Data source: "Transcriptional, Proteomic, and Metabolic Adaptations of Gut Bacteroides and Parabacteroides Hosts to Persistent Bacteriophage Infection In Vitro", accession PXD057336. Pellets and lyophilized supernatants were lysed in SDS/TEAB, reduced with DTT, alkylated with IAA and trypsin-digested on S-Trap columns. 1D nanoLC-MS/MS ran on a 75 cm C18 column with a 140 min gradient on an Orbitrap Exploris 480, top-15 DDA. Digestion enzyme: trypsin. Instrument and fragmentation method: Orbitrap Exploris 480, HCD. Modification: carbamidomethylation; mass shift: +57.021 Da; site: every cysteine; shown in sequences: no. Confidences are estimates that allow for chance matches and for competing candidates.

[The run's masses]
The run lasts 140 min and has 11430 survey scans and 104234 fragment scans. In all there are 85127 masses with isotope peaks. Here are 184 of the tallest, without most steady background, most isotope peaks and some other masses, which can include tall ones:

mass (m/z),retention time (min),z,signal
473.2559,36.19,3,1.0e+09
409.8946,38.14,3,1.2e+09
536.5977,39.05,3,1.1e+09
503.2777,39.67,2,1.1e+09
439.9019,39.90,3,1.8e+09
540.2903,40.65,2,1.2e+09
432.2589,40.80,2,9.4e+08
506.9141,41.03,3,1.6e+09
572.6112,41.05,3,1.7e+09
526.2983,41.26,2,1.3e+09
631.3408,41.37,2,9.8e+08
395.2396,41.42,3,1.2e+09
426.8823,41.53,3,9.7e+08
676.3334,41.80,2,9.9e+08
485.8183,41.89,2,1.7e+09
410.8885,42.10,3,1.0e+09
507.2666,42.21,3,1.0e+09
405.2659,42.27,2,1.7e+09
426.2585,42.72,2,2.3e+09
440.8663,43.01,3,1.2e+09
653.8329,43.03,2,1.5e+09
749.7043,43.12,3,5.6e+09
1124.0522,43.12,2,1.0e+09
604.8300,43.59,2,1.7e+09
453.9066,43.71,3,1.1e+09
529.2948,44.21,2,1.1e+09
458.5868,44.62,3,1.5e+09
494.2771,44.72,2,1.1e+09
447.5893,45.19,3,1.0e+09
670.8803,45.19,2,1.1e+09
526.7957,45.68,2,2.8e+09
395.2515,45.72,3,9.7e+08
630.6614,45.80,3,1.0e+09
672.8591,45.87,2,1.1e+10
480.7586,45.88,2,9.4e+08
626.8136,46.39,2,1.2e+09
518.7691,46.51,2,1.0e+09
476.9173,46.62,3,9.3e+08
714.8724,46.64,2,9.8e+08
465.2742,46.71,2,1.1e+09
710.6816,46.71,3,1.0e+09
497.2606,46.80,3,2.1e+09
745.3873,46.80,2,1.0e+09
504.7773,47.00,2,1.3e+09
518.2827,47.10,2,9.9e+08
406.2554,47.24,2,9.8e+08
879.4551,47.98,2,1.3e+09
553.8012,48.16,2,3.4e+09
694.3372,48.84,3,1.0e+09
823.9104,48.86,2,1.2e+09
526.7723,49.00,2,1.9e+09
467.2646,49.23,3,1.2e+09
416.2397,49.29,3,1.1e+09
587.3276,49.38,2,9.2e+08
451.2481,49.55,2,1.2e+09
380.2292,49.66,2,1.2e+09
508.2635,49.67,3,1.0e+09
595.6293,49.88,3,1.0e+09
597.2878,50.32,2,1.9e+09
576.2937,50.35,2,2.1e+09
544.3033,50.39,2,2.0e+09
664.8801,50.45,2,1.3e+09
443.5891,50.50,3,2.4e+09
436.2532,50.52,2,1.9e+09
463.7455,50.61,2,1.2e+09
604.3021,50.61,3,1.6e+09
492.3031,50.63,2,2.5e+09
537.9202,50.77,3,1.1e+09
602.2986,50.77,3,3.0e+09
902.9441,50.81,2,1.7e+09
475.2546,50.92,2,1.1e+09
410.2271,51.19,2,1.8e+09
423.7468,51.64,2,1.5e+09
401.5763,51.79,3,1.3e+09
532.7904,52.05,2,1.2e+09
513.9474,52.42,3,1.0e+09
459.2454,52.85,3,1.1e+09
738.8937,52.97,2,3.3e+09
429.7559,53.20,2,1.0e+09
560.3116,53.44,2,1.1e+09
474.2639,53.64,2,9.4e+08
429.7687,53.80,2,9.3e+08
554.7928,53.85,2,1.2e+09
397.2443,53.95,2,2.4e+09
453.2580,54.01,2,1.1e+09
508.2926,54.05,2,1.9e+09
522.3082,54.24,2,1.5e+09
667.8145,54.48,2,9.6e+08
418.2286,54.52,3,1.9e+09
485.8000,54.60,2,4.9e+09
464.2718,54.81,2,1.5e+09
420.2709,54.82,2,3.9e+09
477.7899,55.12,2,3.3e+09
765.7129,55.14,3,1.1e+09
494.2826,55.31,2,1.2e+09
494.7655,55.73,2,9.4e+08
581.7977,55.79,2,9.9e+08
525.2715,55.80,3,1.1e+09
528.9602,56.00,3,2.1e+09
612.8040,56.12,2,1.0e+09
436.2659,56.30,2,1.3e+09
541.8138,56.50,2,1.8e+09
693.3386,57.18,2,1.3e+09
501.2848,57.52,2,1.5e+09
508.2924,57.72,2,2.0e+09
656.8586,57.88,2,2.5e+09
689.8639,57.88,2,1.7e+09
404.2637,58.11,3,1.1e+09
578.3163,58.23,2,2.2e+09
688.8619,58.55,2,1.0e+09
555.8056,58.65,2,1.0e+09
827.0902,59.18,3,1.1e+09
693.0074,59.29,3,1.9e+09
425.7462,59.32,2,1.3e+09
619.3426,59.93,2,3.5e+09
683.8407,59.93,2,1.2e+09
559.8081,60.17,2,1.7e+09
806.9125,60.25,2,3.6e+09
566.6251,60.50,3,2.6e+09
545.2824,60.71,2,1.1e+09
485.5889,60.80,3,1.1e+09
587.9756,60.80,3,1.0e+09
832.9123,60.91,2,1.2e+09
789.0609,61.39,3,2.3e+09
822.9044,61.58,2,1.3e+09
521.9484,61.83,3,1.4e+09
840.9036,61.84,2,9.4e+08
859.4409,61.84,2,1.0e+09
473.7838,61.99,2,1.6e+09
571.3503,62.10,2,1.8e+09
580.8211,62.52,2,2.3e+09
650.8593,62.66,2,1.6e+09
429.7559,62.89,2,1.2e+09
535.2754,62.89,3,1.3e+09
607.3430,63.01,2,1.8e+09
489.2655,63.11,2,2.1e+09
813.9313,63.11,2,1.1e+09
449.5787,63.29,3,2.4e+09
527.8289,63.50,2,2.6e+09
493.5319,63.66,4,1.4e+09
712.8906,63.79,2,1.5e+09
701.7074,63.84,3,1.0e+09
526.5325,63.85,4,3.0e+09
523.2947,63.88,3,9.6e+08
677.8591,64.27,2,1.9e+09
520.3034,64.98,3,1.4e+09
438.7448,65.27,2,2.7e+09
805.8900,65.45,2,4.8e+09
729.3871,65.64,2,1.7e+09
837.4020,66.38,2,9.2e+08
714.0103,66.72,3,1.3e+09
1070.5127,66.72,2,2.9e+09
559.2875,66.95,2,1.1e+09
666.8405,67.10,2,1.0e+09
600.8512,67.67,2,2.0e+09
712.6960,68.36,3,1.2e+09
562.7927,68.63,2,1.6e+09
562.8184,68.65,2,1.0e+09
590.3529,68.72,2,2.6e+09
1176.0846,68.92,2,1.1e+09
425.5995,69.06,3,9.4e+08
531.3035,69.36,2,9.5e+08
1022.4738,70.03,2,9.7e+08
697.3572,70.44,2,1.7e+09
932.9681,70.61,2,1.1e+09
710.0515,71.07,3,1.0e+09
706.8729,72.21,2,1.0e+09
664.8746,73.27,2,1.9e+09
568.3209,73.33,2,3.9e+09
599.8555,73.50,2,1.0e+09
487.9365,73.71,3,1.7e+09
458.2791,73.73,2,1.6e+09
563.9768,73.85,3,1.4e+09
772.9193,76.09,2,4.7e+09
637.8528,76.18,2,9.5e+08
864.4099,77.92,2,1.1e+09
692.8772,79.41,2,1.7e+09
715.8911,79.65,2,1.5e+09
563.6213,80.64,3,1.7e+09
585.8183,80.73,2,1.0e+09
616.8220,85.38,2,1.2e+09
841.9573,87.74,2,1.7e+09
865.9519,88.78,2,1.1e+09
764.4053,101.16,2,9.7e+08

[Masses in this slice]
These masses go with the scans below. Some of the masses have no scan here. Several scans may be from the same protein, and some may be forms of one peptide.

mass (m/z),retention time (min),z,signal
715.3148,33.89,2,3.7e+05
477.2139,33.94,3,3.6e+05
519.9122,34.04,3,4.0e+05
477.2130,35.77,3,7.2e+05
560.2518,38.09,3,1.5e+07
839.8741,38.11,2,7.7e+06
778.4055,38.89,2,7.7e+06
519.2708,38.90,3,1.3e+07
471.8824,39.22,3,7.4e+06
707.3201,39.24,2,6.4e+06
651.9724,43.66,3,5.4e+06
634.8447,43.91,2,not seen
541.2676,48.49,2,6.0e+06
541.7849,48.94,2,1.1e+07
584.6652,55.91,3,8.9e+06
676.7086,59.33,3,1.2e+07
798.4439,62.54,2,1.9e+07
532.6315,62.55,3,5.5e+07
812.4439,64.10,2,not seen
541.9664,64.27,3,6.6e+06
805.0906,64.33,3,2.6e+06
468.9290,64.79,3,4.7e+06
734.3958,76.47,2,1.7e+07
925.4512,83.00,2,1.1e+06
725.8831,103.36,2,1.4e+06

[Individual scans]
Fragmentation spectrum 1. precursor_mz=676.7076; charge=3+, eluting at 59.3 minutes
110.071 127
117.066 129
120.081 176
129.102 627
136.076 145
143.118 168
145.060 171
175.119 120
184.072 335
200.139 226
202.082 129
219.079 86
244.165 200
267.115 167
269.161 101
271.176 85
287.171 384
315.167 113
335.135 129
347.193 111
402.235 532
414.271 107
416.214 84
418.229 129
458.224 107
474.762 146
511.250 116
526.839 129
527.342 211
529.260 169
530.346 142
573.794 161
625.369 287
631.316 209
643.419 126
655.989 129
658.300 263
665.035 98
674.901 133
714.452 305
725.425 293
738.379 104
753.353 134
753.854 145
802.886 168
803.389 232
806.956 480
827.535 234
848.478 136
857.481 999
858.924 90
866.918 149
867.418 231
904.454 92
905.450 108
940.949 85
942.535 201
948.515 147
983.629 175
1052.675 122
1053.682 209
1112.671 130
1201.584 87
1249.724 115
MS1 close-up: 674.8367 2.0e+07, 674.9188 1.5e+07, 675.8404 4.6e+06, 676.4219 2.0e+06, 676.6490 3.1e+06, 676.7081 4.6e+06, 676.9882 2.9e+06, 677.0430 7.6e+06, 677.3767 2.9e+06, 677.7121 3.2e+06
Annotated peaks: y16++ (857.481); y1-H2O+ (129.102); y4+ (402.235); y15++ (806.956); y3-H2O+ (287.171); b3-H2O+ (184.072); y7+ (714.452); y14++ (725.425); y12++ (625.369); y8+ (827.535); y18++ (942.535); y10+ (983.629); b2+ (145.060); imm(Y) (136.076); y16-H2O++ (848.478); y13++ (674.901); y11+ (1112.671); b3+ (202.082); a2+ (117.066); imm(H) (110.071); y6+ (643.419); y12+ (1249.724); b4+ (315.167); y8++ (414.271); b12+ (1201.584); b5+ (416.214)
Hits: {"GSGLTYTVHEGVIAIKPASK": "99%"}

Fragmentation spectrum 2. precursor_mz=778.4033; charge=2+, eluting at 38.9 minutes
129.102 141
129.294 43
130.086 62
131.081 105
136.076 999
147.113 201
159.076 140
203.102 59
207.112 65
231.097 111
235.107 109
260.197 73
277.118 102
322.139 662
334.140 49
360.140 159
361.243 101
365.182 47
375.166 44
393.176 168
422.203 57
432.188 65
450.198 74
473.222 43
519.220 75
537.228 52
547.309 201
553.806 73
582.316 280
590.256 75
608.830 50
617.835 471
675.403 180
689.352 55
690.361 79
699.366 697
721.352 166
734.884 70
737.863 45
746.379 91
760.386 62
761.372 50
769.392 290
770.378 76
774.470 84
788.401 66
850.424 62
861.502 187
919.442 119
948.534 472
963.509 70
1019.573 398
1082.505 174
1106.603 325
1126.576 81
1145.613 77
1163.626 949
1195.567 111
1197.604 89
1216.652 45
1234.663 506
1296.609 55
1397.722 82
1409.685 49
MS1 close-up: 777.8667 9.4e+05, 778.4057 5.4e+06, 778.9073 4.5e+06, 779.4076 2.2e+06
Annotated peaks: imm(Y) (136.076); y12+ (1163.626); y14++ (699.366); b3+ (322.139); y13+ (1234.663); y9+ (948.534); y13++ (617.835); y10+ (1019.573); y11+ (1106.603); prec-H2O++ (769.392); y12++ (582.316); y5+ (547.309); y1+ (147.113); y8+ (861.502); y6+ (675.403); b4+ (393.176); y1-H2O+ (129.102); b2+ (159.076); b13+ (1195.567); AY internal (235.107); a2+ (131.081); y3+ (361.243); y7+ (774.470); y14+ (1397.722); y14-H2O++ (690.361); y12-H2O+ (1145.613); b6-H2O+ (519.220); b7-H2O+ (590.256); b5+ (450.198); y11++ (553.806); y2+ (260.197); y15++ (734.884); AY-CO internal (207.112); b5-H2O+ (432.188); y1-NH3+ (130.086); a5+ (422.203); b14+ (1296.609); b6+ (537.228); y13-H2O++ (608.830); b15+ (1409.685); a4+ (365.182); y13-H2O+ (1216.652); b4-H2O+ (375.166)
Hits: {"SAYAGSASSVKGETLK": "99%"}
Probable co-eluting peptide: TEEIYMEQNNKR [z=2] - b2+ (231.097); b3+ (360.140); b4+ (473.222); y6+ (788.401); y7+ (919.442); y8+ (1082.505)

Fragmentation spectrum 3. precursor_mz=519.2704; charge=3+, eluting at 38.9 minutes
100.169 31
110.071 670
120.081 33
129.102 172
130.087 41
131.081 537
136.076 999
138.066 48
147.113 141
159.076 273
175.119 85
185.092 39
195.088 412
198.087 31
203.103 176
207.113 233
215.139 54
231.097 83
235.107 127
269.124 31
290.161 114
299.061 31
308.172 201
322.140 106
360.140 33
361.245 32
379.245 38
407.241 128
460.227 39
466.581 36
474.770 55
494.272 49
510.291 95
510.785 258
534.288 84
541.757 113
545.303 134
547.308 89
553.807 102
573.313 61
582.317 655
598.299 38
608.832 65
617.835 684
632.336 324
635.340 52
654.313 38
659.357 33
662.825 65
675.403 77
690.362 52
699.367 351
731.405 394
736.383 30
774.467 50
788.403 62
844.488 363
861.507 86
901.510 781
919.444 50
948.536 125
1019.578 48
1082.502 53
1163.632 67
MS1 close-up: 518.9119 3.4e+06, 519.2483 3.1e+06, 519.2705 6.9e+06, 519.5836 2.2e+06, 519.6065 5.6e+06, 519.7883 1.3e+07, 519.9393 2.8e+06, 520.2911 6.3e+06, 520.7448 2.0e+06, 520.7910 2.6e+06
The same neutral mass as scan 2, in a different charge state and at about the same time. The peaks in common include scan 2's y8+, y9+, y10+, y11++, y12+, y12++, y13++ and y14++.
Annotated peaks: imm(Y) (136.076); y13++ (617.835); y12++ (582.317); a2+ (131.081); y14++ (699.367); b2+ (159.076); AY-CO internal (207.113); ET-CO internal (203.103); y1-H2O+ (129.102); y1+ (147.113); AY internal (235.107); y9+ (948.536); b3+ (322.140); y11++ (553.807); y10++ (510.291); y5+ (547.308); y8+ (861.507); ET internal (231.097); y6+ (675.403); y12+ (1163.632); y13-H2O++ (608.832); y12-H2O++ (573.313); y9++ (474.770); TL internal (215.139); y14-H2O++ (690.362); y7+ (774.467); y10+ (1019.578); y1-NH3+ (130.087); y14+++ (466.581); y3+ (361.245)
Hits: {"SAYAGSASSVKGETLK": "99%"}
Probable co-eluting peptide: HGLVSPSSVR [z=2] - y1+ (175.119); b2+ (195.088); b3+ (308.172); b4+ (407.241); b5+ (494.272); y5+ (545.303); y6+ (632.336); y7+ (731.405); y8+ (844.488); y9+ (901.510)

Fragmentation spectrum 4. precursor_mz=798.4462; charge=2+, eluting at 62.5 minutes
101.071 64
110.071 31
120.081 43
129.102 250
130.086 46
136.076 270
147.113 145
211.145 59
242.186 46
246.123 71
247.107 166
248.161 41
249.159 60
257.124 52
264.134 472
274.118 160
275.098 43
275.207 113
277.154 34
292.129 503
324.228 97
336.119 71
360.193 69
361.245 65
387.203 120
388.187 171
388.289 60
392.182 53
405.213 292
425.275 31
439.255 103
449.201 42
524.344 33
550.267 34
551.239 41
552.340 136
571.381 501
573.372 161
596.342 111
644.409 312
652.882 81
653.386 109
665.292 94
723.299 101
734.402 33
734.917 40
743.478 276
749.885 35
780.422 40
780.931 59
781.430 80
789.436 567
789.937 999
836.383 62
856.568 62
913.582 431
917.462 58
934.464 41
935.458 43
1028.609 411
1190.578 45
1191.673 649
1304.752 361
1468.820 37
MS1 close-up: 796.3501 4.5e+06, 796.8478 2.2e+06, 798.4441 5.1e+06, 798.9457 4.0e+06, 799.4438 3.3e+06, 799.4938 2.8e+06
Annotated peaks: prec-NH3++ (789.937); y11+ (1191.673); prec-H2O++ (789.436); b2+ (292.129); a2+ (264.134); y9+ (913.582); y10+ (1028.609); y12+ (1304.752); y6+ (644.409); b3+ (405.213); y7+ (743.478); imm(Y) (136.076); y1-H2O+ (129.102); b3-NH3+ (388.187); y5+ (573.372); b2-H2O+ (274.118); y1+ (147.113); b3-H2O+ (387.203); y2+ (275.207); y11++ (596.342); y12++ 13C (653.386); b6-NH3+ (723.299); b5-H2O+ (665.292); y12++ (652.882); YDG internal (336.119); a1+ (101.071); b7-NH3+ (836.383); y8+ (856.568); y3+ (388.289); YI-CO internal (249.159); IYD internal (392.182); AGQ internal (257.124); IK internal (242.186); y1-NH3+ (130.086); b11-H2O+ (1190.578); b8-NH3+ (935.458); IYDG internal (449.201); b8-H2O+ (934.464); YI internal (277.154); b4-H2O+ (550.267)
Hits: {"QYIYDGLVAGQIKK": "99%"}

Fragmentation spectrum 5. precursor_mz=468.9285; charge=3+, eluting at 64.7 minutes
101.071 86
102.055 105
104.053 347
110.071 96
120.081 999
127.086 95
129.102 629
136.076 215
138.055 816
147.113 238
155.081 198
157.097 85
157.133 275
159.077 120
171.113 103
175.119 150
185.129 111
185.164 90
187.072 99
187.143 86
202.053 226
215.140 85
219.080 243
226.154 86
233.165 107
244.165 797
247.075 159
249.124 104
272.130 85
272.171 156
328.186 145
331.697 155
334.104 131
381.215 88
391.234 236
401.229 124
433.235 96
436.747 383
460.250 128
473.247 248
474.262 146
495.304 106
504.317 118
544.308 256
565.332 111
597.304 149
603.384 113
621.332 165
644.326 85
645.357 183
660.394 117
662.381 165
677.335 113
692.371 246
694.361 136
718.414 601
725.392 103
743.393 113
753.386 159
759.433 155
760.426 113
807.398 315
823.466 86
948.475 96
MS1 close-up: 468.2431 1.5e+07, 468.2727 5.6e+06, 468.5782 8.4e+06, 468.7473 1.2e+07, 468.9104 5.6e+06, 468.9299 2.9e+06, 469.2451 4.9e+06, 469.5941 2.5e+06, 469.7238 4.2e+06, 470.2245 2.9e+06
Annotated peaks: imm(F) (120.081); y1-H2O+ (129.102); y1+ (147.113); y6-NH3+ (645.357); y6+ (662.381); b12-NH3++ (621.332); y6++ (331.697); a2+ (159.077); b7+ (743.393); y5+ (565.332); imm(E) (102.055); b7-H2O+ (725.392); b2+ (187.072); y3+ (381.215); b6+ (644.326)
Hits: {"GETLKDVPAISFK": "99%"}
Probable co-eluting peptide: AM[+15.9949]DVLFPK [z=2] - b2+ (219.080); y2+ (244.165); b3+ (334.104); y3+ (391.234); y4+ (504.317); y5+ (603.384); y6+ (718.414)

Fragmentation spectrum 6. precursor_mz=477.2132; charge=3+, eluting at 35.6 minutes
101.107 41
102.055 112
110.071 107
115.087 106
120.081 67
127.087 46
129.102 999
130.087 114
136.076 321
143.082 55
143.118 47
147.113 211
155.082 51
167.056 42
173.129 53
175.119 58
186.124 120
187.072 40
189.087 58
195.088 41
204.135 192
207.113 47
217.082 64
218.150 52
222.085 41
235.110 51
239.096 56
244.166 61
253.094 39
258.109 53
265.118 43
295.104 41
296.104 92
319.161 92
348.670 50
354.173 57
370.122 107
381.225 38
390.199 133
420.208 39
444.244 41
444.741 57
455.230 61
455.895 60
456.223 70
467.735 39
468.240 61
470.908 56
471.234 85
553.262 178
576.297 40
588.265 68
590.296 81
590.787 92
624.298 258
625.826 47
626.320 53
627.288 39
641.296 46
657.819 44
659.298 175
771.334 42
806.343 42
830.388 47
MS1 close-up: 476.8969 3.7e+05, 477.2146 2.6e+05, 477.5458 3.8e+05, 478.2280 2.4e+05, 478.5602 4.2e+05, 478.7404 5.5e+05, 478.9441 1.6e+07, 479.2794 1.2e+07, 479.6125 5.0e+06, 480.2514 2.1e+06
Annotated peaks: y1-H2O+ (129.102); imm(Y) (136.076); y6+ (624.298); y1+ (147.113); y2+ (204.135); y5+ (553.262); b7+ (659.298); y4+ (390.199); b2+ (186.124); y1-NH3+ (130.087); imm(E) (102.055); y3+ (319.161); b6+ (588.265); ADA internal (258.109); y7+ (771.334); b8+ (806.343); imm(K) (101.107)
Hits: {"GKSEADAM[+15.9949]AYADGK": "99%"}

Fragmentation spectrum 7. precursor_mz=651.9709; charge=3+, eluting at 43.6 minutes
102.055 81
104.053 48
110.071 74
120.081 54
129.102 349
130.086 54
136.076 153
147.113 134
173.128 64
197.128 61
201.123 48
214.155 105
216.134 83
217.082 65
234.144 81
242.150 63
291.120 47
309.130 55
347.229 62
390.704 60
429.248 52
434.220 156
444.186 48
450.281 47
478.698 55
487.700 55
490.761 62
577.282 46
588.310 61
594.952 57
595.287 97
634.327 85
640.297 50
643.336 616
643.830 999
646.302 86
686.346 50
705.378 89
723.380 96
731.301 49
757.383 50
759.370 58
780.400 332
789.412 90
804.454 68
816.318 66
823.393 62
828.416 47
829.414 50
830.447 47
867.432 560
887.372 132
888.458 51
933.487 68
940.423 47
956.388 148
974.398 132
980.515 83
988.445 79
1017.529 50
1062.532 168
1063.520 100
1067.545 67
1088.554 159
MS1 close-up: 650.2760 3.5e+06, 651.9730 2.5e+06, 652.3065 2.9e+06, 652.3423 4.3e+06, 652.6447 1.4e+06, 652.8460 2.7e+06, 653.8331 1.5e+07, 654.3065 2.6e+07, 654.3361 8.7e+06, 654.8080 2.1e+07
Annotated peaks: y8+ (867.432); y1-H2O+ (129.102); y7+ (780.400); y8++ (434.220); imm(Y) (136.076); b9-H2O+ (956.388); y1+ (147.113); b9+ (974.398); b8+ (887.372); y16+++ 13C (595.287); y6+ (723.380); prec-NH3+++ (646.302); y9+ (980.515); imm(E) (102.055); imm(H) (110.071); y10+ (1067.545); TD internal (217.082); SL-CO internal (173.128); y9++ (490.761); y15++ (823.393); y7++ (390.704); y14++ (759.370); y16+++ (594.952); b9-H2O++ (478.698); b9++ (487.700); b3+ (309.130); y1-NH3+ (130.086); imm(F) (120.081); b8++ (444.186); SL internal (201.123); y3+ (450.281); y17-NH3++ (940.423); b3-H2O+ (291.120)
Hits: {"GNHQSYEASLSGGTDRFK": "99%"}
Probable co-eluting peptide: QLEEVKDDLSK [z=2] - y2+ (234.144); b2+ (242.150); y3+ (347.229); y5+ (577.282); y6+ (705.378); y8+ (933.487); y9+ (1062.532)

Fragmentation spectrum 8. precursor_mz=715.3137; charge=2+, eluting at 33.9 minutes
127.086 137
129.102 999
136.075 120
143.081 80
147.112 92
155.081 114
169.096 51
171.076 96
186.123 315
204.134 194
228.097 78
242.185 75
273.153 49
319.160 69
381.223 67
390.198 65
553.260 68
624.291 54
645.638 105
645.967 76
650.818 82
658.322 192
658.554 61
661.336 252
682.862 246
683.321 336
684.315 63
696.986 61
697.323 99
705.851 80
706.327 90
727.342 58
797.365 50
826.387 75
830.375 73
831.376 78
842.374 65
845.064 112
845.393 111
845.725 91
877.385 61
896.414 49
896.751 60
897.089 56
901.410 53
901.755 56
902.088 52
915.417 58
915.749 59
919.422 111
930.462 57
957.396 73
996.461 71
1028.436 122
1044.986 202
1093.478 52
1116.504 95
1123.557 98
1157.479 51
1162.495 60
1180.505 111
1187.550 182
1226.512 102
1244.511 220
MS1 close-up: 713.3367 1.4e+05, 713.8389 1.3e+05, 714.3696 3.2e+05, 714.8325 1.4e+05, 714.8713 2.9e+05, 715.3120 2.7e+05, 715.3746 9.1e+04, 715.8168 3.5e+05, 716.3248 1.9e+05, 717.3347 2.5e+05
Same neutral mass as scan 6, at another charge, but 2 min earlier. Recurring here: that scan's b2+, y1+, y2+, y3+, y4+, y5+ and y6+.
Annotated peaks: y1-H2O+ (129.102); prec-CH4SO++ (683.321); b2+ (186.123); y12+ (1244.511); y2+ (204.134); y10+ (1028.436); imm(Y) (136.075); y12-CH4SO+ (1180.505); b12+ (1226.512); y1+ (147.112); y9+ (957.396); y3+ (319.160); y5+ (553.260); y8+ (842.374); y4+ (390.198); b12-CH4SO+ (1162.495); y6+ (624.291); y11-CH4SO+ (1093.478); b2-NH3+ (169.096); y11+ (1157.479); b3+ (273.153)
Hits: {"GKSEADAM[+15.9949]AYADGK": "99%"}

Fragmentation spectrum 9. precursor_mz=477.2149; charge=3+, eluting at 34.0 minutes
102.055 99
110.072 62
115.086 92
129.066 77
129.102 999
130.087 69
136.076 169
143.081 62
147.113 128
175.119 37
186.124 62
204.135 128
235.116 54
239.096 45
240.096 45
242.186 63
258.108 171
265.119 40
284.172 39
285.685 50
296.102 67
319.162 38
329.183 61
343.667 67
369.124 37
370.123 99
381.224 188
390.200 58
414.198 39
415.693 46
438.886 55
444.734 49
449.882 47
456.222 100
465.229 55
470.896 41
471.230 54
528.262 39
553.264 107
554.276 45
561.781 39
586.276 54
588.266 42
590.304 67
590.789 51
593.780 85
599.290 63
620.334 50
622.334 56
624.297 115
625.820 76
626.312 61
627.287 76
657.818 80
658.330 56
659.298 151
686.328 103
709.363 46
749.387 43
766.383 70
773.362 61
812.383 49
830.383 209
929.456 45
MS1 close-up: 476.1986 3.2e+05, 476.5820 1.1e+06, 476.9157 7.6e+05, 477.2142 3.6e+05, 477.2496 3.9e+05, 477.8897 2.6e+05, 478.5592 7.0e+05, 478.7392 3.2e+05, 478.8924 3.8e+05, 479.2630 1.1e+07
Same precursor as scan 6, but 2 min earlier. The peaks in common include that scan's b6+, b7+, y1+, y2+, y3+, y4+, y5+ and y6+.
Annotated peaks: y1-H2O+ (129.102); imm(Y) (136.076); b7+ (659.298); y2+ (204.135); y1+ (147.113); y6+ (624.297); y5+ (553.264); imm(E) (102.055); y1-NH3+ (130.087); b2+ (186.124); y4+ (390.200); b6+ (588.266); y3+ (319.162)
Hits: {"GKSEADAM[+15.9949]AYADGK": "99%"}
Probable co-eluting peptide: IKAGEVGSSAM[+15.9949]PHK [z=3] - b2+ (242.186); y2+ (284.172); y3+ (381.224); y4+ (528.262); y6+ (686.328); y7+ (773.362); y8+ (830.383); y9+ (929.456)

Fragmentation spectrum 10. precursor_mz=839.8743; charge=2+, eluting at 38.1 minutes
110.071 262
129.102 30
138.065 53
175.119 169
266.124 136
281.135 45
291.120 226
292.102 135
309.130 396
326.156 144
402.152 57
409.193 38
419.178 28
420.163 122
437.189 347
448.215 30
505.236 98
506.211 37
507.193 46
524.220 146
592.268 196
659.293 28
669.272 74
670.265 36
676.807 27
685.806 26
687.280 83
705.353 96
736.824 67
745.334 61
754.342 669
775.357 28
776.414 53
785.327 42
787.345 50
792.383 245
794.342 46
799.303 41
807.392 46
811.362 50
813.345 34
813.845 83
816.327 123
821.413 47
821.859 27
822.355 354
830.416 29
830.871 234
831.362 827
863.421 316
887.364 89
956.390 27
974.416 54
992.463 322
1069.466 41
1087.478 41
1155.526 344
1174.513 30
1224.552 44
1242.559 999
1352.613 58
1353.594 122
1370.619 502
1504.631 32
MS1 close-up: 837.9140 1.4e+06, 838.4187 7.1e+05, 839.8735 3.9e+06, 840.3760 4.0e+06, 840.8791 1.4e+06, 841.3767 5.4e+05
Against scan 7, the neutral mass is about 275.16 Da lighter. Shared peaks include that scan's b3+ and b8+. Shifted by that mass: that scan's y3+ to 175.119 (y1+ here), y6+ to 448.215 (y4+ here), y7+ to 505.236 (y5+ here), y8+ to 592.268 (y6+ here), y9+ to 705.353 (y7+ here).
Annotated peaks: y12+ (1242.559); prec-NH3++ (831.362); y14++ (754.342); y13+ (1370.619); b3+ (309.130); b4+ (437.189); y11+ (1155.526); y10+ (992.463); y9+ (863.421); imm(H) (110.071); y8+ (792.383); prec-H2O++ (830.871); b3-H2O+ (291.120); y6+ (592.268); y1+ (175.119); b5+ (524.220); HQ internal (266.124); b3-NH3+ (292.102); b7+ (816.327); y13-NH3+ (1353.594); b4-NH3+ (420.163); y5+ (505.236); y7+ (705.353); b8+ (887.364); b6+ (687.280); b6-H2O+ (669.272); y14-H2O++ (745.334); y13-H2O+ (1352.613); y15++ (811.362); b5-NH3+ (507.193); a3+ (281.135); y12-H2O+ (1224.552); b7-NH3+ (799.303); b10+ (1087.478); b10-H2O+ (1069.466); a4+ (409.193); b5-H2O+ (506.211); b15+ (1504.631); b11+ (1174.513); y4+ (448.215); y8-NH3+ (775.357); a6+ (659.293); b4-H2O+ (419.178); y13-H2O++ (676.807); b9-H2O+ (956.390); y13++ (685.806)
Hits: {"GNHQSYEASLSGGTDR": "99%"}

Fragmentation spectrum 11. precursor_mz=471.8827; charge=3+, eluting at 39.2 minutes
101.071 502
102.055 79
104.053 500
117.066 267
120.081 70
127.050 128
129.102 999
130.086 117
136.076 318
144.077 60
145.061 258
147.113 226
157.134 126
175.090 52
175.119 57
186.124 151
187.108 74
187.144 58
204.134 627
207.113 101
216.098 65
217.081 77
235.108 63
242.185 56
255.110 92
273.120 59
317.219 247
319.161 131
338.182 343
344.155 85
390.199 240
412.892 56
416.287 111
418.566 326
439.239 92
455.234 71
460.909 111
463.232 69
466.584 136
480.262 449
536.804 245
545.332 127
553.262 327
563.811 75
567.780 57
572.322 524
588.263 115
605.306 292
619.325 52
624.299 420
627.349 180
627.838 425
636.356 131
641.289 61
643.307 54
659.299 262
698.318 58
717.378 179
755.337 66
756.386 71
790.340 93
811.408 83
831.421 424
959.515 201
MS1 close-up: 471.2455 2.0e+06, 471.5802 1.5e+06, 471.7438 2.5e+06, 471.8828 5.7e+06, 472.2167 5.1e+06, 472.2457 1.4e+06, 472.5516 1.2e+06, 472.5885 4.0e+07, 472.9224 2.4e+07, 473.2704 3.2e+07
Compared with scan 8, the neutral mass is about 15.99 Da lighter. Recurring here: that scan's b2+, y1+, y2+, y3+, y4+, y5+ and y6+.
Annotated peaks: y1-H2O+ (129.102); y2+ (204.134); imm(M) (104.053); y6+ (624.299); y5+ (553.262); imm(Y) (136.076); b7+ (659.299); y4+ (390.199); y1+ (147.113); b2+ (186.124); y3+ (319.161); y1-NH3+ (130.086); b6+ (588.263); b8+ (790.340); imm(E) (102.055); y2-NH3+ (187.108); y7+ (755.337); b7-H2O+ (641.289)
Hits: {"GKSEADAMAYADGK": "99%"}

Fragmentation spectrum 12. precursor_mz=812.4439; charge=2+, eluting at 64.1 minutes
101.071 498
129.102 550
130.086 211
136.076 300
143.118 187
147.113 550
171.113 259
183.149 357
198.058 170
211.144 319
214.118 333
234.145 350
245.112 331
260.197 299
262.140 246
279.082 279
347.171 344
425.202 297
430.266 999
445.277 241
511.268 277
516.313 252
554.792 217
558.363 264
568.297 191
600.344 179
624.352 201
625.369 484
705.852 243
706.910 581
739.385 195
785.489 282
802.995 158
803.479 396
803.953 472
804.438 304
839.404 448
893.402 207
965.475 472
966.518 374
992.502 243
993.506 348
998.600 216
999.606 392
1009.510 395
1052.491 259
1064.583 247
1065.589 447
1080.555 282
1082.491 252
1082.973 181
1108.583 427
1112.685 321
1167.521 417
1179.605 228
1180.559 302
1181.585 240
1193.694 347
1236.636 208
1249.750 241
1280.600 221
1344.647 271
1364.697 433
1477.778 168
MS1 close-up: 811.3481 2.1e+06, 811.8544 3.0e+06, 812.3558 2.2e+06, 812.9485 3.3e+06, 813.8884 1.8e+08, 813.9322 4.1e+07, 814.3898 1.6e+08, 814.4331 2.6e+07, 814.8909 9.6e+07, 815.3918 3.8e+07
Annotated peaks: y1-H2O+ (129.102); y1+ (147.113); imm(Q) (101.071); b6+ (839.404); b12+ (1364.697); b9+ (1108.583); b8+ (1009.510); imm(Y) (136.076); y2+ (260.197); y8+ (785.489); y5+ (516.313); y4+ (445.277); b10+ (1179.605); b9++ (554.792); y1-NH3+ (130.086); b11+ (1236.636); b13+ (1477.778)
Hits: {"RQYIYDGLVAGQIK": "99%"}

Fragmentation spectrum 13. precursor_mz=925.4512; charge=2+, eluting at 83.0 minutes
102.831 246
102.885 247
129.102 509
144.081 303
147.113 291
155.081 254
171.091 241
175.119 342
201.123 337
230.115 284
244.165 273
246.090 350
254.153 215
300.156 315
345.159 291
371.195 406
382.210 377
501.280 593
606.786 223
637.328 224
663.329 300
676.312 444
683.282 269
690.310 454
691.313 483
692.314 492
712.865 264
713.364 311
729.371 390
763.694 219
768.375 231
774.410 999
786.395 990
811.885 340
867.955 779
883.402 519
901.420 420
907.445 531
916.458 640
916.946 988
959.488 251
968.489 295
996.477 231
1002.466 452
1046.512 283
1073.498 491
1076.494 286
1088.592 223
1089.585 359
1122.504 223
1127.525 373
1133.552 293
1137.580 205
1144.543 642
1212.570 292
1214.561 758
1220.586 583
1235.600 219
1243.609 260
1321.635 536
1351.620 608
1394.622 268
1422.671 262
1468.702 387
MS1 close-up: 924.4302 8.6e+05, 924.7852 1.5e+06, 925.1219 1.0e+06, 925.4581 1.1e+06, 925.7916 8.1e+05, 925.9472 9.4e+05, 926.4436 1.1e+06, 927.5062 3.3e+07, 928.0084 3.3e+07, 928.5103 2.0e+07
Annotated peaks: y8+ (774.410); prec-NH3++ (916.946); prec-H2O++ (916.458); y13+ (1220.586); y14+ (1321.635); y15+ (1468.702); b4+ (382.210); y1+ (175.119); y12+ (1133.552); b13-H2O+ (1212.570); b11+ (1076.494); b2+ (155.081); y10+ (959.488); b3+ (254.153)
Hits: {"PGVQFTSSSGQPGASSSLR": "99%"}

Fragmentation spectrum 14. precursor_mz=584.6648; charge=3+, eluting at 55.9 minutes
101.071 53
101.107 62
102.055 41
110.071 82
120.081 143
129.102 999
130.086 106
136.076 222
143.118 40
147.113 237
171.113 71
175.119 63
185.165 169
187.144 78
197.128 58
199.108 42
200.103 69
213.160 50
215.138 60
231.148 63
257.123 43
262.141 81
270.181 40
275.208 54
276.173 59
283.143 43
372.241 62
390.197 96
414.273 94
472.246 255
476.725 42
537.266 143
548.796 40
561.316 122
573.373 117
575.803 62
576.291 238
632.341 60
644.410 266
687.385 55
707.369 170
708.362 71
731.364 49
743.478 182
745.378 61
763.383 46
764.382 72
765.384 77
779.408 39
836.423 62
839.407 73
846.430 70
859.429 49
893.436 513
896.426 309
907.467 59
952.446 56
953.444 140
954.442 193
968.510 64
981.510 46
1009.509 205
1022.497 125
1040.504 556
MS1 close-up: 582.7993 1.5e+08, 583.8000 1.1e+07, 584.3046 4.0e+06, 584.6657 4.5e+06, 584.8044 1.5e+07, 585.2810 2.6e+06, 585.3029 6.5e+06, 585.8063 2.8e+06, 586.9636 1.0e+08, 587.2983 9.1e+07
Relative to scan 12, the neutral mass is about 128.10 Da heavier. Recurring here: that scan's b6+, b8+ and y1+. Shifted by that mass: that scan's y4+ to 573.373 (y5+ here), y5+ to 644.410 (y6+ here).
Annotated peaks: y1-H2O+ (129.102); b7+ (896.426); y6+ (644.410); y1+ (147.113); imm(Y) (136.076); b8+ (1009.509); y7+ (743.478); b4+ (561.316); y5+ (573.373); y1-NH3+ (130.086); b6+ (839.407); imm(K) (101.107); y7++ (372.241); y2+ (275.208); imm(Q) (101.071); a8+ (981.510); AGQ internal (257.123); GLV internal (270.181)
Hits: {"RQYIYDGLVAGQIKK": "99%"}
Probable co-eluting peptide: KFGEGIFGADK [z=2] - y2+ (262.141); b2+ (276.173); y4+ (390.197); y5+ (537.266); b6+ (632.341); y7+ (707.369); b7+ (779.408); y9+ (893.436); b9+ (907.467); b10+ (1022.497); y10+ (1040.504)

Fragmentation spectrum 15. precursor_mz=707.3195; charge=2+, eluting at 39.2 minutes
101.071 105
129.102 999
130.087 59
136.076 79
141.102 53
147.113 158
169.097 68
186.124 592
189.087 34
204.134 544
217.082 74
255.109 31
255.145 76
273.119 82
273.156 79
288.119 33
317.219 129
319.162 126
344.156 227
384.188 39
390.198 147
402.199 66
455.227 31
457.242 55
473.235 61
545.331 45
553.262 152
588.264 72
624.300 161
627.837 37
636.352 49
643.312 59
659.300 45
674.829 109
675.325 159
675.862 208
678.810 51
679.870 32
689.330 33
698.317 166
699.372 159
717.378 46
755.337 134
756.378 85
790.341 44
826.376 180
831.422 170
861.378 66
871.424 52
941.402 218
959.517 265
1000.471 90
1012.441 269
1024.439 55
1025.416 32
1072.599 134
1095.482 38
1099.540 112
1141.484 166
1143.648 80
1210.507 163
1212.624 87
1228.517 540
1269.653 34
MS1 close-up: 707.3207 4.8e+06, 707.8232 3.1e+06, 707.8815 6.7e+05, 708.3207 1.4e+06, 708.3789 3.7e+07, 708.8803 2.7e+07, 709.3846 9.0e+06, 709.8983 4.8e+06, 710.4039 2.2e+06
The same neutral mass as scan 11, at another charge and at about the same time. The peaks in common include that scan's b8+, y1+, y2+, y3+, y4+, y5+, y6+ and y7+.
Annotated peaks: y1-H2O+ (129.102); b2+ (186.124); y2+ (204.134); y12+ (1228.517); y10+ (1012.441); y9+ (941.402); y8+ (826.376); prec-H2O++ (698.317); y11+ (1141.484); b12+ (1210.507); y6+ (624.300); y1+ (147.113); y5+ (553.262); y4+ (390.198); y7+ (755.337); y3+ (319.162); b3+ (273.156); imm(Y) (136.076); b3-H2O+ (255.145); SE internal (217.082); b6+ (588.264); b2-NH3+ (169.097); b9+ (861.378); b4+ (402.199); b5+ (473.235); y1-NH3+ (130.087); b10+ (1024.439); y13++ (678.810); b7+ (659.300); b8+ (790.341); b4-H2O+ (384.188); b11+ (1095.482); SE-CO internal (189.087); SEA internal (288.119); b5-H2O+ (455.227)
Hits: {"GKSEADAMAYADGK": "99%"}

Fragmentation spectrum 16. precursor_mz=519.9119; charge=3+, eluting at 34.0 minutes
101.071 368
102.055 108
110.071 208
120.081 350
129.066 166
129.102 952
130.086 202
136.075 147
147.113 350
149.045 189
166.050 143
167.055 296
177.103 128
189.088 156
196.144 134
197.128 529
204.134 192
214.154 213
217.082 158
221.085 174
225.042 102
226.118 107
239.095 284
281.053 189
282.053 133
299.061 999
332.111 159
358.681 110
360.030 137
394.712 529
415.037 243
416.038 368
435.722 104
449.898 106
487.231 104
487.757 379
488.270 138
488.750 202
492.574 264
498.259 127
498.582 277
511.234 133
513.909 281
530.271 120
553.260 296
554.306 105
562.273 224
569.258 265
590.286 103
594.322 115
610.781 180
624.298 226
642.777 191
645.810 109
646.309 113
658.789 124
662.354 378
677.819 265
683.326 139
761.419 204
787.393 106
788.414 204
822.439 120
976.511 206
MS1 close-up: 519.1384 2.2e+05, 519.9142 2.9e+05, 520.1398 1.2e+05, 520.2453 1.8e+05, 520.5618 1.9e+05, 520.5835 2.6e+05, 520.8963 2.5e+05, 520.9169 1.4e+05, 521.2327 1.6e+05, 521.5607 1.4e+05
Compared with scan 9, the neutral mass is about 128.09 Da heavier. Shared peaks include scan 9's y1+, y2+, y5+ and y6+. Moved by the same mass: that scan's b7+ to 787.393 (b8+ here).
Annotated peaks: y1-H2O+ (129.102); y1+ (147.113); y5+ (553.260); prec-H2O+++ (513.909); prec-CH4SO+++ (498.582); y6+ (624.298); y1-NH3+ (130.086); y2+ (204.134); imm(Y) (136.075); b7++ (358.681); imm(E) (102.055); b8+ (787.393)
Hits: {"KGKSEADAM[+15.9949]AYADGK": "90%"}

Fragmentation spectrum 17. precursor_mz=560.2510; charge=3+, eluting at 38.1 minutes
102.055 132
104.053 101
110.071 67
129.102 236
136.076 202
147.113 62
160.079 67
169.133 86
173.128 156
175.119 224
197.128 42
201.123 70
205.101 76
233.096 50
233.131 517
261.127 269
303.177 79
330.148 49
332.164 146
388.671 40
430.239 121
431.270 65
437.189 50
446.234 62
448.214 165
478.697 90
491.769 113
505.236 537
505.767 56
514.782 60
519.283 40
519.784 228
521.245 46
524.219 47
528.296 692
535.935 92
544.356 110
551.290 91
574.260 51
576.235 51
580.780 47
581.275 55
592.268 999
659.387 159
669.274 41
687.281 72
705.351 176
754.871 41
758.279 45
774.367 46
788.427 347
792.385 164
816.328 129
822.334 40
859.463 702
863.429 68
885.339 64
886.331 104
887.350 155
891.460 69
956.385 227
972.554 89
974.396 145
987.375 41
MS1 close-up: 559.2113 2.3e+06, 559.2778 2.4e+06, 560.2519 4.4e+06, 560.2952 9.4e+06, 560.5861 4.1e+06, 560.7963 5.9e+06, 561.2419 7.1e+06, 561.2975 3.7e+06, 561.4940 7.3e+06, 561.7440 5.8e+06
Same neutral mass as scan 10, in a different charge state and at about the same time. Recurring here: that scan's b6+, b7+, y1+, y4+, y5+, y6+, y7+ and y8+.
Annotated peaks: y6+ (592.268); y5+ (505.236); b9-H2O+ (956.385); y1+ (175.119); imm(Y) (136.076); y7+ (705.351); y4+ (448.214); y8+ (792.385); b9+ (974.396); imm(E) (102.055); b7+ (816.328); b9-H2O++ (478.697); b6+ (687.281); imm(H) (110.071); y6-H2O+ (574.260); b4+ (437.189); b5+ (524.219); y8-H2O+ (774.367); b6-H2O+ (669.274)
Hits: {"GNHQSYEASLSGGTDR": "99%"}
Probable co-eluting peptide: M[+15.9949]LAEDLKQR [z=2] - b2+ (261.127); y2+ (303.177); b3+ (332.164); y3+ (431.270); y4+ (544.356); b5+ (576.235); y5+ (659.387); y6+ (788.427); y7+ (859.463)

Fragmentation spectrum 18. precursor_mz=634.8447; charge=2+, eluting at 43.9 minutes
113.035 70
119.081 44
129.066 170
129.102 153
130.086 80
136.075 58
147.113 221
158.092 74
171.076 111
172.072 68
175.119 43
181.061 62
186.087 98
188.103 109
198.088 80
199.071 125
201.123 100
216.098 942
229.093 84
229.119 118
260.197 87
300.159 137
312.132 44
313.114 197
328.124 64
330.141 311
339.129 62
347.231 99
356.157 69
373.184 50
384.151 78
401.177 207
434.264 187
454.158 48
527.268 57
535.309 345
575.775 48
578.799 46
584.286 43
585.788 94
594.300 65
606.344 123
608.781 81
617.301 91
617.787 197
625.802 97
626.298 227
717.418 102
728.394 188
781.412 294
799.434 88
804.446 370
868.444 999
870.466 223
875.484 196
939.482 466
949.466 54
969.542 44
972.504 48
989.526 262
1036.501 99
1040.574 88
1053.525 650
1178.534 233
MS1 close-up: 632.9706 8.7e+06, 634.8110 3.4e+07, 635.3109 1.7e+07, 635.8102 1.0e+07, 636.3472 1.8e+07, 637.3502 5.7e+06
Annotated peaks: y7-H2O+ (781.412); y8+ (870.466); y1+ (147.113); y6+ (728.394); y1-H2O+ (129.102); b3+ (300.159); b2+ (229.119); a2+ (201.123); y10+ (1040.574); y7+ (799.434); y1-NH3+ (130.086); y9+ (969.542)
Hits: {"VEAVAAPQQEVK": "99%"}
Probable co-eluting peptide: TNNASM[+15.9949]VTSSLK [z=2] - b2+ (216.098); y2+ (260.197); b3+ (330.141); y3+ (347.231); b4+ (401.177); y4+ (434.264); y5+ (535.309); y8+ (868.444); y9+ (939.482); y10+ (1053.525)

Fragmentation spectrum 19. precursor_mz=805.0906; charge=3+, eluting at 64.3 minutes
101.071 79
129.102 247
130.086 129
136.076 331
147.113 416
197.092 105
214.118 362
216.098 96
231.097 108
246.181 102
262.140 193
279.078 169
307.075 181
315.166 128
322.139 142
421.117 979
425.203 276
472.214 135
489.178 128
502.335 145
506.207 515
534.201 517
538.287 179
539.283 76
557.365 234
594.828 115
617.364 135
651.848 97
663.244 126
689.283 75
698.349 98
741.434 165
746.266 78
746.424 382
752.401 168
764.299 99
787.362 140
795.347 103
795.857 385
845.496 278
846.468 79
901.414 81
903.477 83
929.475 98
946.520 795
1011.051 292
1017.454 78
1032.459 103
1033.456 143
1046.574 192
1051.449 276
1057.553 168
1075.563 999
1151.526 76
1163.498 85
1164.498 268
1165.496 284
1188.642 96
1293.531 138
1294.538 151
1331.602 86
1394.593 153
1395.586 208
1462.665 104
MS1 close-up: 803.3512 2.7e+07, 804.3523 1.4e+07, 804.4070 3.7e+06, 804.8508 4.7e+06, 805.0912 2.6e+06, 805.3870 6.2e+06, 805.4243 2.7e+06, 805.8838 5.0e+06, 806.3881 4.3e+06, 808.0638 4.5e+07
Against scan 2, this peptide measures about 857.46 Da heavier. The peaks in common include that scan's b3+ and y1+. Shifted by that mass, divided by the ion's charge: scan 2's y12++ to 1011.051 (y20++ here), y13++ to 1046.574 (y21++ here).
Annotated peaks: y1+ (147.113); imm(Y) (136.076); y20++ (1011.051); y1-H2O+ (129.102); y21++ (1046.574); y22+++ (752.401); b3+ (322.139); y1-NH3+ (130.086)
Hits: {"SAYAGSASSVKGETLKDVPAISFK": "60%"}

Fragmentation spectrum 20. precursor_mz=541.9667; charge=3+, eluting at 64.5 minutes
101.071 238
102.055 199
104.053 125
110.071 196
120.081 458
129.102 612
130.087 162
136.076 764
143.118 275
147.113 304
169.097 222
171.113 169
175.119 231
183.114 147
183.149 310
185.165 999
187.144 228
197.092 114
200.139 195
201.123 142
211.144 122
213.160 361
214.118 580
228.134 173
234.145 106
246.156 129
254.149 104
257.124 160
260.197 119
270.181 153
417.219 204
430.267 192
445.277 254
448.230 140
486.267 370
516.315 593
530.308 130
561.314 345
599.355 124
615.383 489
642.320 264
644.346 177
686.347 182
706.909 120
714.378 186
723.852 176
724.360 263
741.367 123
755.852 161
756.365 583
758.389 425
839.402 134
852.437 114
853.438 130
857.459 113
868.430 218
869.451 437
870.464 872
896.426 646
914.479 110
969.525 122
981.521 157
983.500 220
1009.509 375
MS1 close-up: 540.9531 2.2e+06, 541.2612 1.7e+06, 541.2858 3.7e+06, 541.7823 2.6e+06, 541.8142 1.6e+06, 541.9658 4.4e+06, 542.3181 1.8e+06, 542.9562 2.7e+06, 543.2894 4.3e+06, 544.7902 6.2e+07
Same neutral mass as scan 12, in a different charge state and at about the same time. Recurring here: scan 12's b6+, b8+, y1+, y2+, y4+ and y5+.
Annotated peaks: imm(Y) (136.076); b7+ (896.426); y1-H2O+ (129.102); y5+ (516.315); y6+ (615.383); b8+ (1009.509); b4+ (561.314); y1+ (147.113); y4+ (445.277); imm(Q) (101.071); a7+ (868.430); VAG internal (228.134); y1-NH3+ (130.087); AGQ internal (257.124); a8+ (981.521); GLV internal (270.181); b3+ (448.230); b6+ (839.402); y2+ (260.197)
Hits: {"RQYIYDGLVAGQIK": "99%"}
Probable co-eluting peptide: ISALQQEVNNLQNR [z=3] - y1+ (175.119); b2+ (201.123); y3+ (417.219); y4+ (530.308); y5+ (644.346); y6+ (758.389); y7+ (857.459)

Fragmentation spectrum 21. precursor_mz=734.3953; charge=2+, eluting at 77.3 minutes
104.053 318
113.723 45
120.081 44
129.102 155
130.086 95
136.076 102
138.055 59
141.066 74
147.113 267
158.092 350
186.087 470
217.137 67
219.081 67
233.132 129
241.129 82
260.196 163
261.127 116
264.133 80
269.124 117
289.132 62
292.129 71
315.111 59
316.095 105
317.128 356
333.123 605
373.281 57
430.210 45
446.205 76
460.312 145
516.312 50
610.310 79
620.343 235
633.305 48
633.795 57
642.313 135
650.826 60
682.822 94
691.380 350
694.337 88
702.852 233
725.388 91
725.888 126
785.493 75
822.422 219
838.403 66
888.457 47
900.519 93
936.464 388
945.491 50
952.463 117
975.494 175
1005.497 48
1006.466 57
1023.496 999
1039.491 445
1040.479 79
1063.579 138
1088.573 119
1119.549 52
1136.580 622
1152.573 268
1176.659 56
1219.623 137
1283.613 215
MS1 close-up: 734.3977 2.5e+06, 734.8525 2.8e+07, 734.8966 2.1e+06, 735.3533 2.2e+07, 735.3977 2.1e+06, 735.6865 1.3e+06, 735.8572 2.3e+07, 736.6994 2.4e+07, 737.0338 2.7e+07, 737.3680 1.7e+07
Against scan 4, this peptide measures about 128.10 Da lighter. Shared peaks include scan 4's b2+ and y1+. Moved by the same mass: that scan's y6+ to 516.312 (y5+ here), y9+ to 785.493 (y8+ here), y10+ to 900.519 (y9+ here), y11+ to 1063.579 (y10+ here), y12+ to 1176.659 (y11+ here).
Annotated peaks: y1+ (147.113); y2+ (260.196); y1-H2O+ (129.102); y10+ (1063.579); prec-NH3++ (725.888); b8+ (952.463); imm(Y) (136.076); y1-NH3+ (130.086); y9+ (900.519); prec-H2O++ (725.388); a2+ (264.133); y8+ (785.493); b2+ (292.129); y11+ (1176.659); y5+ (516.312); b9-H2O+ (1005.497)
Hits: {"QYIYDGLVAGQIK": "99%"}
Probable co-eluting peptide: NAM[+15.9949]LSNMACSLIK [z=2] - b2+ (186.087); b3+ (333.123); y3+ (373.281); b4+ (446.205); y4+ (460.312); y5+ (620.343); y6+ (691.380); y7+ (822.422); y8+ (936.464); y9+ (1023.496); y10+ (1136.580); y11+ (1283.613)

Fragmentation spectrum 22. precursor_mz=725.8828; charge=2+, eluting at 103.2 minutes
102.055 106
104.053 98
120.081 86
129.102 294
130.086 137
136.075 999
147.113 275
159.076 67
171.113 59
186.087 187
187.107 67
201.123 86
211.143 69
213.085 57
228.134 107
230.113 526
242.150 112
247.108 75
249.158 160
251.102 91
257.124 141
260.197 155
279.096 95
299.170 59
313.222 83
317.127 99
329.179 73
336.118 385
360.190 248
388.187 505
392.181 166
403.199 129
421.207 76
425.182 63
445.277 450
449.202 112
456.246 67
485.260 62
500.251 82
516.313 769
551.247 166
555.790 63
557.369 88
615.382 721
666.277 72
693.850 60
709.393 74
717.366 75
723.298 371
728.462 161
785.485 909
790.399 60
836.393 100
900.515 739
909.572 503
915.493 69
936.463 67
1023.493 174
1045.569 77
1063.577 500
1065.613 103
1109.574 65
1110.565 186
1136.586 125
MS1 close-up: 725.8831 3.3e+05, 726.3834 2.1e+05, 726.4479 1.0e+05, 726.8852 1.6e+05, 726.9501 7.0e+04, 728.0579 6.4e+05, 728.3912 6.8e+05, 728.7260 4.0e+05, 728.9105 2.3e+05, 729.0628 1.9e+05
Compared with scan 21, this peptide measures about 17.03 Da lighter. Recurring here: scan 21's y1+, y2+, y5+, y8+, y9+ and y10+.
Annotated peaks: imm(Y) (136.075); y8+ (785.485); y5+ (516.313); y9+ (900.515); y6+ (615.382); b3+ (388.187); y10+ (1063.577); y4+ (445.277); YDG internal (336.118); b6+ (723.298); y1-H2O+ (129.102); y1+ (147.113); a3+ (360.190); GQ internal (186.087); b4+ (551.247); IYD internal (392.181); y7+ (728.462); y2+ (260.197); AGQ internal (257.124); y1-NH3+ (130.086); QI internal (242.150); IYDG internal (449.202); VAG internal (228.134); YD internal (279.096); YD-CO internal (251.102); y10-H2O+ (1045.569); prec-NH3++ (717.366); a2+ (247.108); b5+ (666.277); GL internal (171.113); GQI internal (299.170)
Hits: {"[-17.0265]-QYIYDGLVAGQIK": "99%"}

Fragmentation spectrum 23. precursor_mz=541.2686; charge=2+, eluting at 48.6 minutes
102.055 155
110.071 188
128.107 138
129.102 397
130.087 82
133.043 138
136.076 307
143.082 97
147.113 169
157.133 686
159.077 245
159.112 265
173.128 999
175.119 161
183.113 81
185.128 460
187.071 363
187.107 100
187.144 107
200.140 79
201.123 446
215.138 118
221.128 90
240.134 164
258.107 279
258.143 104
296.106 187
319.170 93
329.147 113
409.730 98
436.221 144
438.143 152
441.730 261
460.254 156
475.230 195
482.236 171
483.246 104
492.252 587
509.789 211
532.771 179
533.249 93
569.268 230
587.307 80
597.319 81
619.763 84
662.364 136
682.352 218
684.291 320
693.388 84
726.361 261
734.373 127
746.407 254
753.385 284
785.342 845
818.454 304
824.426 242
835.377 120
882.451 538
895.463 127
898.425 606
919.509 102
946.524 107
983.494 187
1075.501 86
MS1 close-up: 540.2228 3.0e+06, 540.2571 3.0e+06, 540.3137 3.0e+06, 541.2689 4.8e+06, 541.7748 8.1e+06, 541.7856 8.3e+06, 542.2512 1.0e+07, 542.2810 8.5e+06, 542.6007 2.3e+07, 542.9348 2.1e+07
Annotated peaks: b2+ (187.071); imm(Y) (136.076); y7+ (753.385); b3+ (258.107); a2+ (159.077); y8+ (824.426); y6+ (682.352); y4+ (482.236); y1+ (175.119); y9+ (895.463); b4+ (329.147); y3+ (319.170)
Hits: {"DAAAASLYGSR": "98%"}
Probable co-eluting peptide: AIITDSYSGR [z=2] - b2+ (185.128); y5+ (569.268); y6+ (684.291); y7+ (785.342); y8+ (898.425)

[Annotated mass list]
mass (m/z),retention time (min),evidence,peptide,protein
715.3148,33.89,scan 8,GKSEADAM[+15.9949]AYADGK,SusC/RagA family TonB-linked outer membrane protein (A0AB37MCA4)
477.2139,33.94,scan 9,GKSEADAM[+15.9949]AYADGK,SusC/RagA family TonB-linked outer membrane protein (A0AB37MCA4)
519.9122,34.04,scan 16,KGKSEADAM[+15.9949]AYADGK,SusC/RagA family TonB-linked outer membrane protein (A0AB37MCA4)
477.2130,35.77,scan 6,GKSEADAM[+15.9949]AYADGK,SusC/RagA family TonB-linked outer membrane protein (A0AB37MCA4)
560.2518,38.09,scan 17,GNHQSYEASLSGGTDR,SusC/RagA family TonB-linked outer membrane protein (A0AB37MCA4)
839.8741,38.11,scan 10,GNHQSYEASLSGGTDR,SusC/RagA family TonB-linked outer membrane protein (A0AB37MCA4)
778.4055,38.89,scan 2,SAYAGSASSVKGETLK,SusC/RagA family TonB-linked outer membrane protein (A0AB37MCA4)
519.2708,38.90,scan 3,SAYAGSASSVKGETLK,SusC/RagA family TonB-linked outer membrane protein (A0AB37MCA4)
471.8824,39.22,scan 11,GKSEADAMAYADGK,SusC/RagA family TonB-linked outer membrane protein (A0AB37MCA4)
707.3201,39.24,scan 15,GKSEADAMAYADGK,SusC/RagA family TonB-linked outer membrane protein (A0AB37MCA4)
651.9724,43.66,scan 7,GNHQSYEASLSGGTDRFK,SusC/RagA family TonB-linked outer membrane protein (A0AB37MCA4)
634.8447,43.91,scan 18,VEAVAAPQQEVK,SusC/RagA family TonB-linked outer membrane protein (A0AB37MCA4)
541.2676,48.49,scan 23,DAAAASLYGSR,SusC/RagA family TonB-linked outer membrane protein (A0AB37MCA4)
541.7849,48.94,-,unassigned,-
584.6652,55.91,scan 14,RQYIYDGLVAGQIKK,SusC/RagA family TonB-linked outer membrane protein (A0AB37MCA4)
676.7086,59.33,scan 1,GSGLTYTVHEGVIAIKPASK,SusC/RagA family TonB-linked outer membrane protein (A0AB37MCA4)
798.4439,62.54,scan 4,QYIYDGLVAGQIKK,SusC/RagA family TonB-linked outer membrane protein (A0AB37MCA4)
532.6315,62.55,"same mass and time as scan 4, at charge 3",QYIYDGLVAGQIKK,SusC/RagA family TonB-linked outer membrane protein (A0AB37MCA4)
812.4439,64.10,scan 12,RQYIYDGLVAGQIK,SusC/RagA family TonB-linked outer membrane protein (A0AB37MCA4)
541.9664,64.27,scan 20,RQYIYDGLVAGQIK,SusC/RagA family TonB-linked outer membrane protein (A0AB37MCA4)
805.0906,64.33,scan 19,SAYAGSASSVKGETLKDVPAISFK (uncertain),"SusC/RagA family TonB-linked outer membrane protein (A0AB37MCA4), if the peptide is right"
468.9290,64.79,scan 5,GETLKDVPAISFK,SusC/RagA family TonB-linked outer membrane protein (A0AB37MCA4)
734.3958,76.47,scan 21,QYIYDGLVAGQIK,SusC/RagA family TonB-linked outer membrane protein (A0AB37MCA4)
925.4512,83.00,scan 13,PGVQFTSSSGQPGASSSLR,SusC/RagA family TonB-linked outer membrane protein (A0AB37MCA4)
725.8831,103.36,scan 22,[-17.0265]-QYIYDGLVAGQIK,SusC/RagA family TonB-linked outer membrane protein (A0AB37MCA4)

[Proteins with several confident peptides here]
- Scans 1, 2, 3, 4, 5, 6, 7, 8, 9, 10, 11, 12, 13, 14, 15, 16, 17, 18, 20, 21, 22 and 23: 14 peptides of SusC/RagA family TonB-linked outer membrane protein (DWZ32_04840, A0AB37MCA4, Bacteroides intestinalis). These scans cover residues 100-131, 222-245, 253-271, 326-336, 381-409 and 432-449 of its 1118 residues. Scan 19 may belong here too.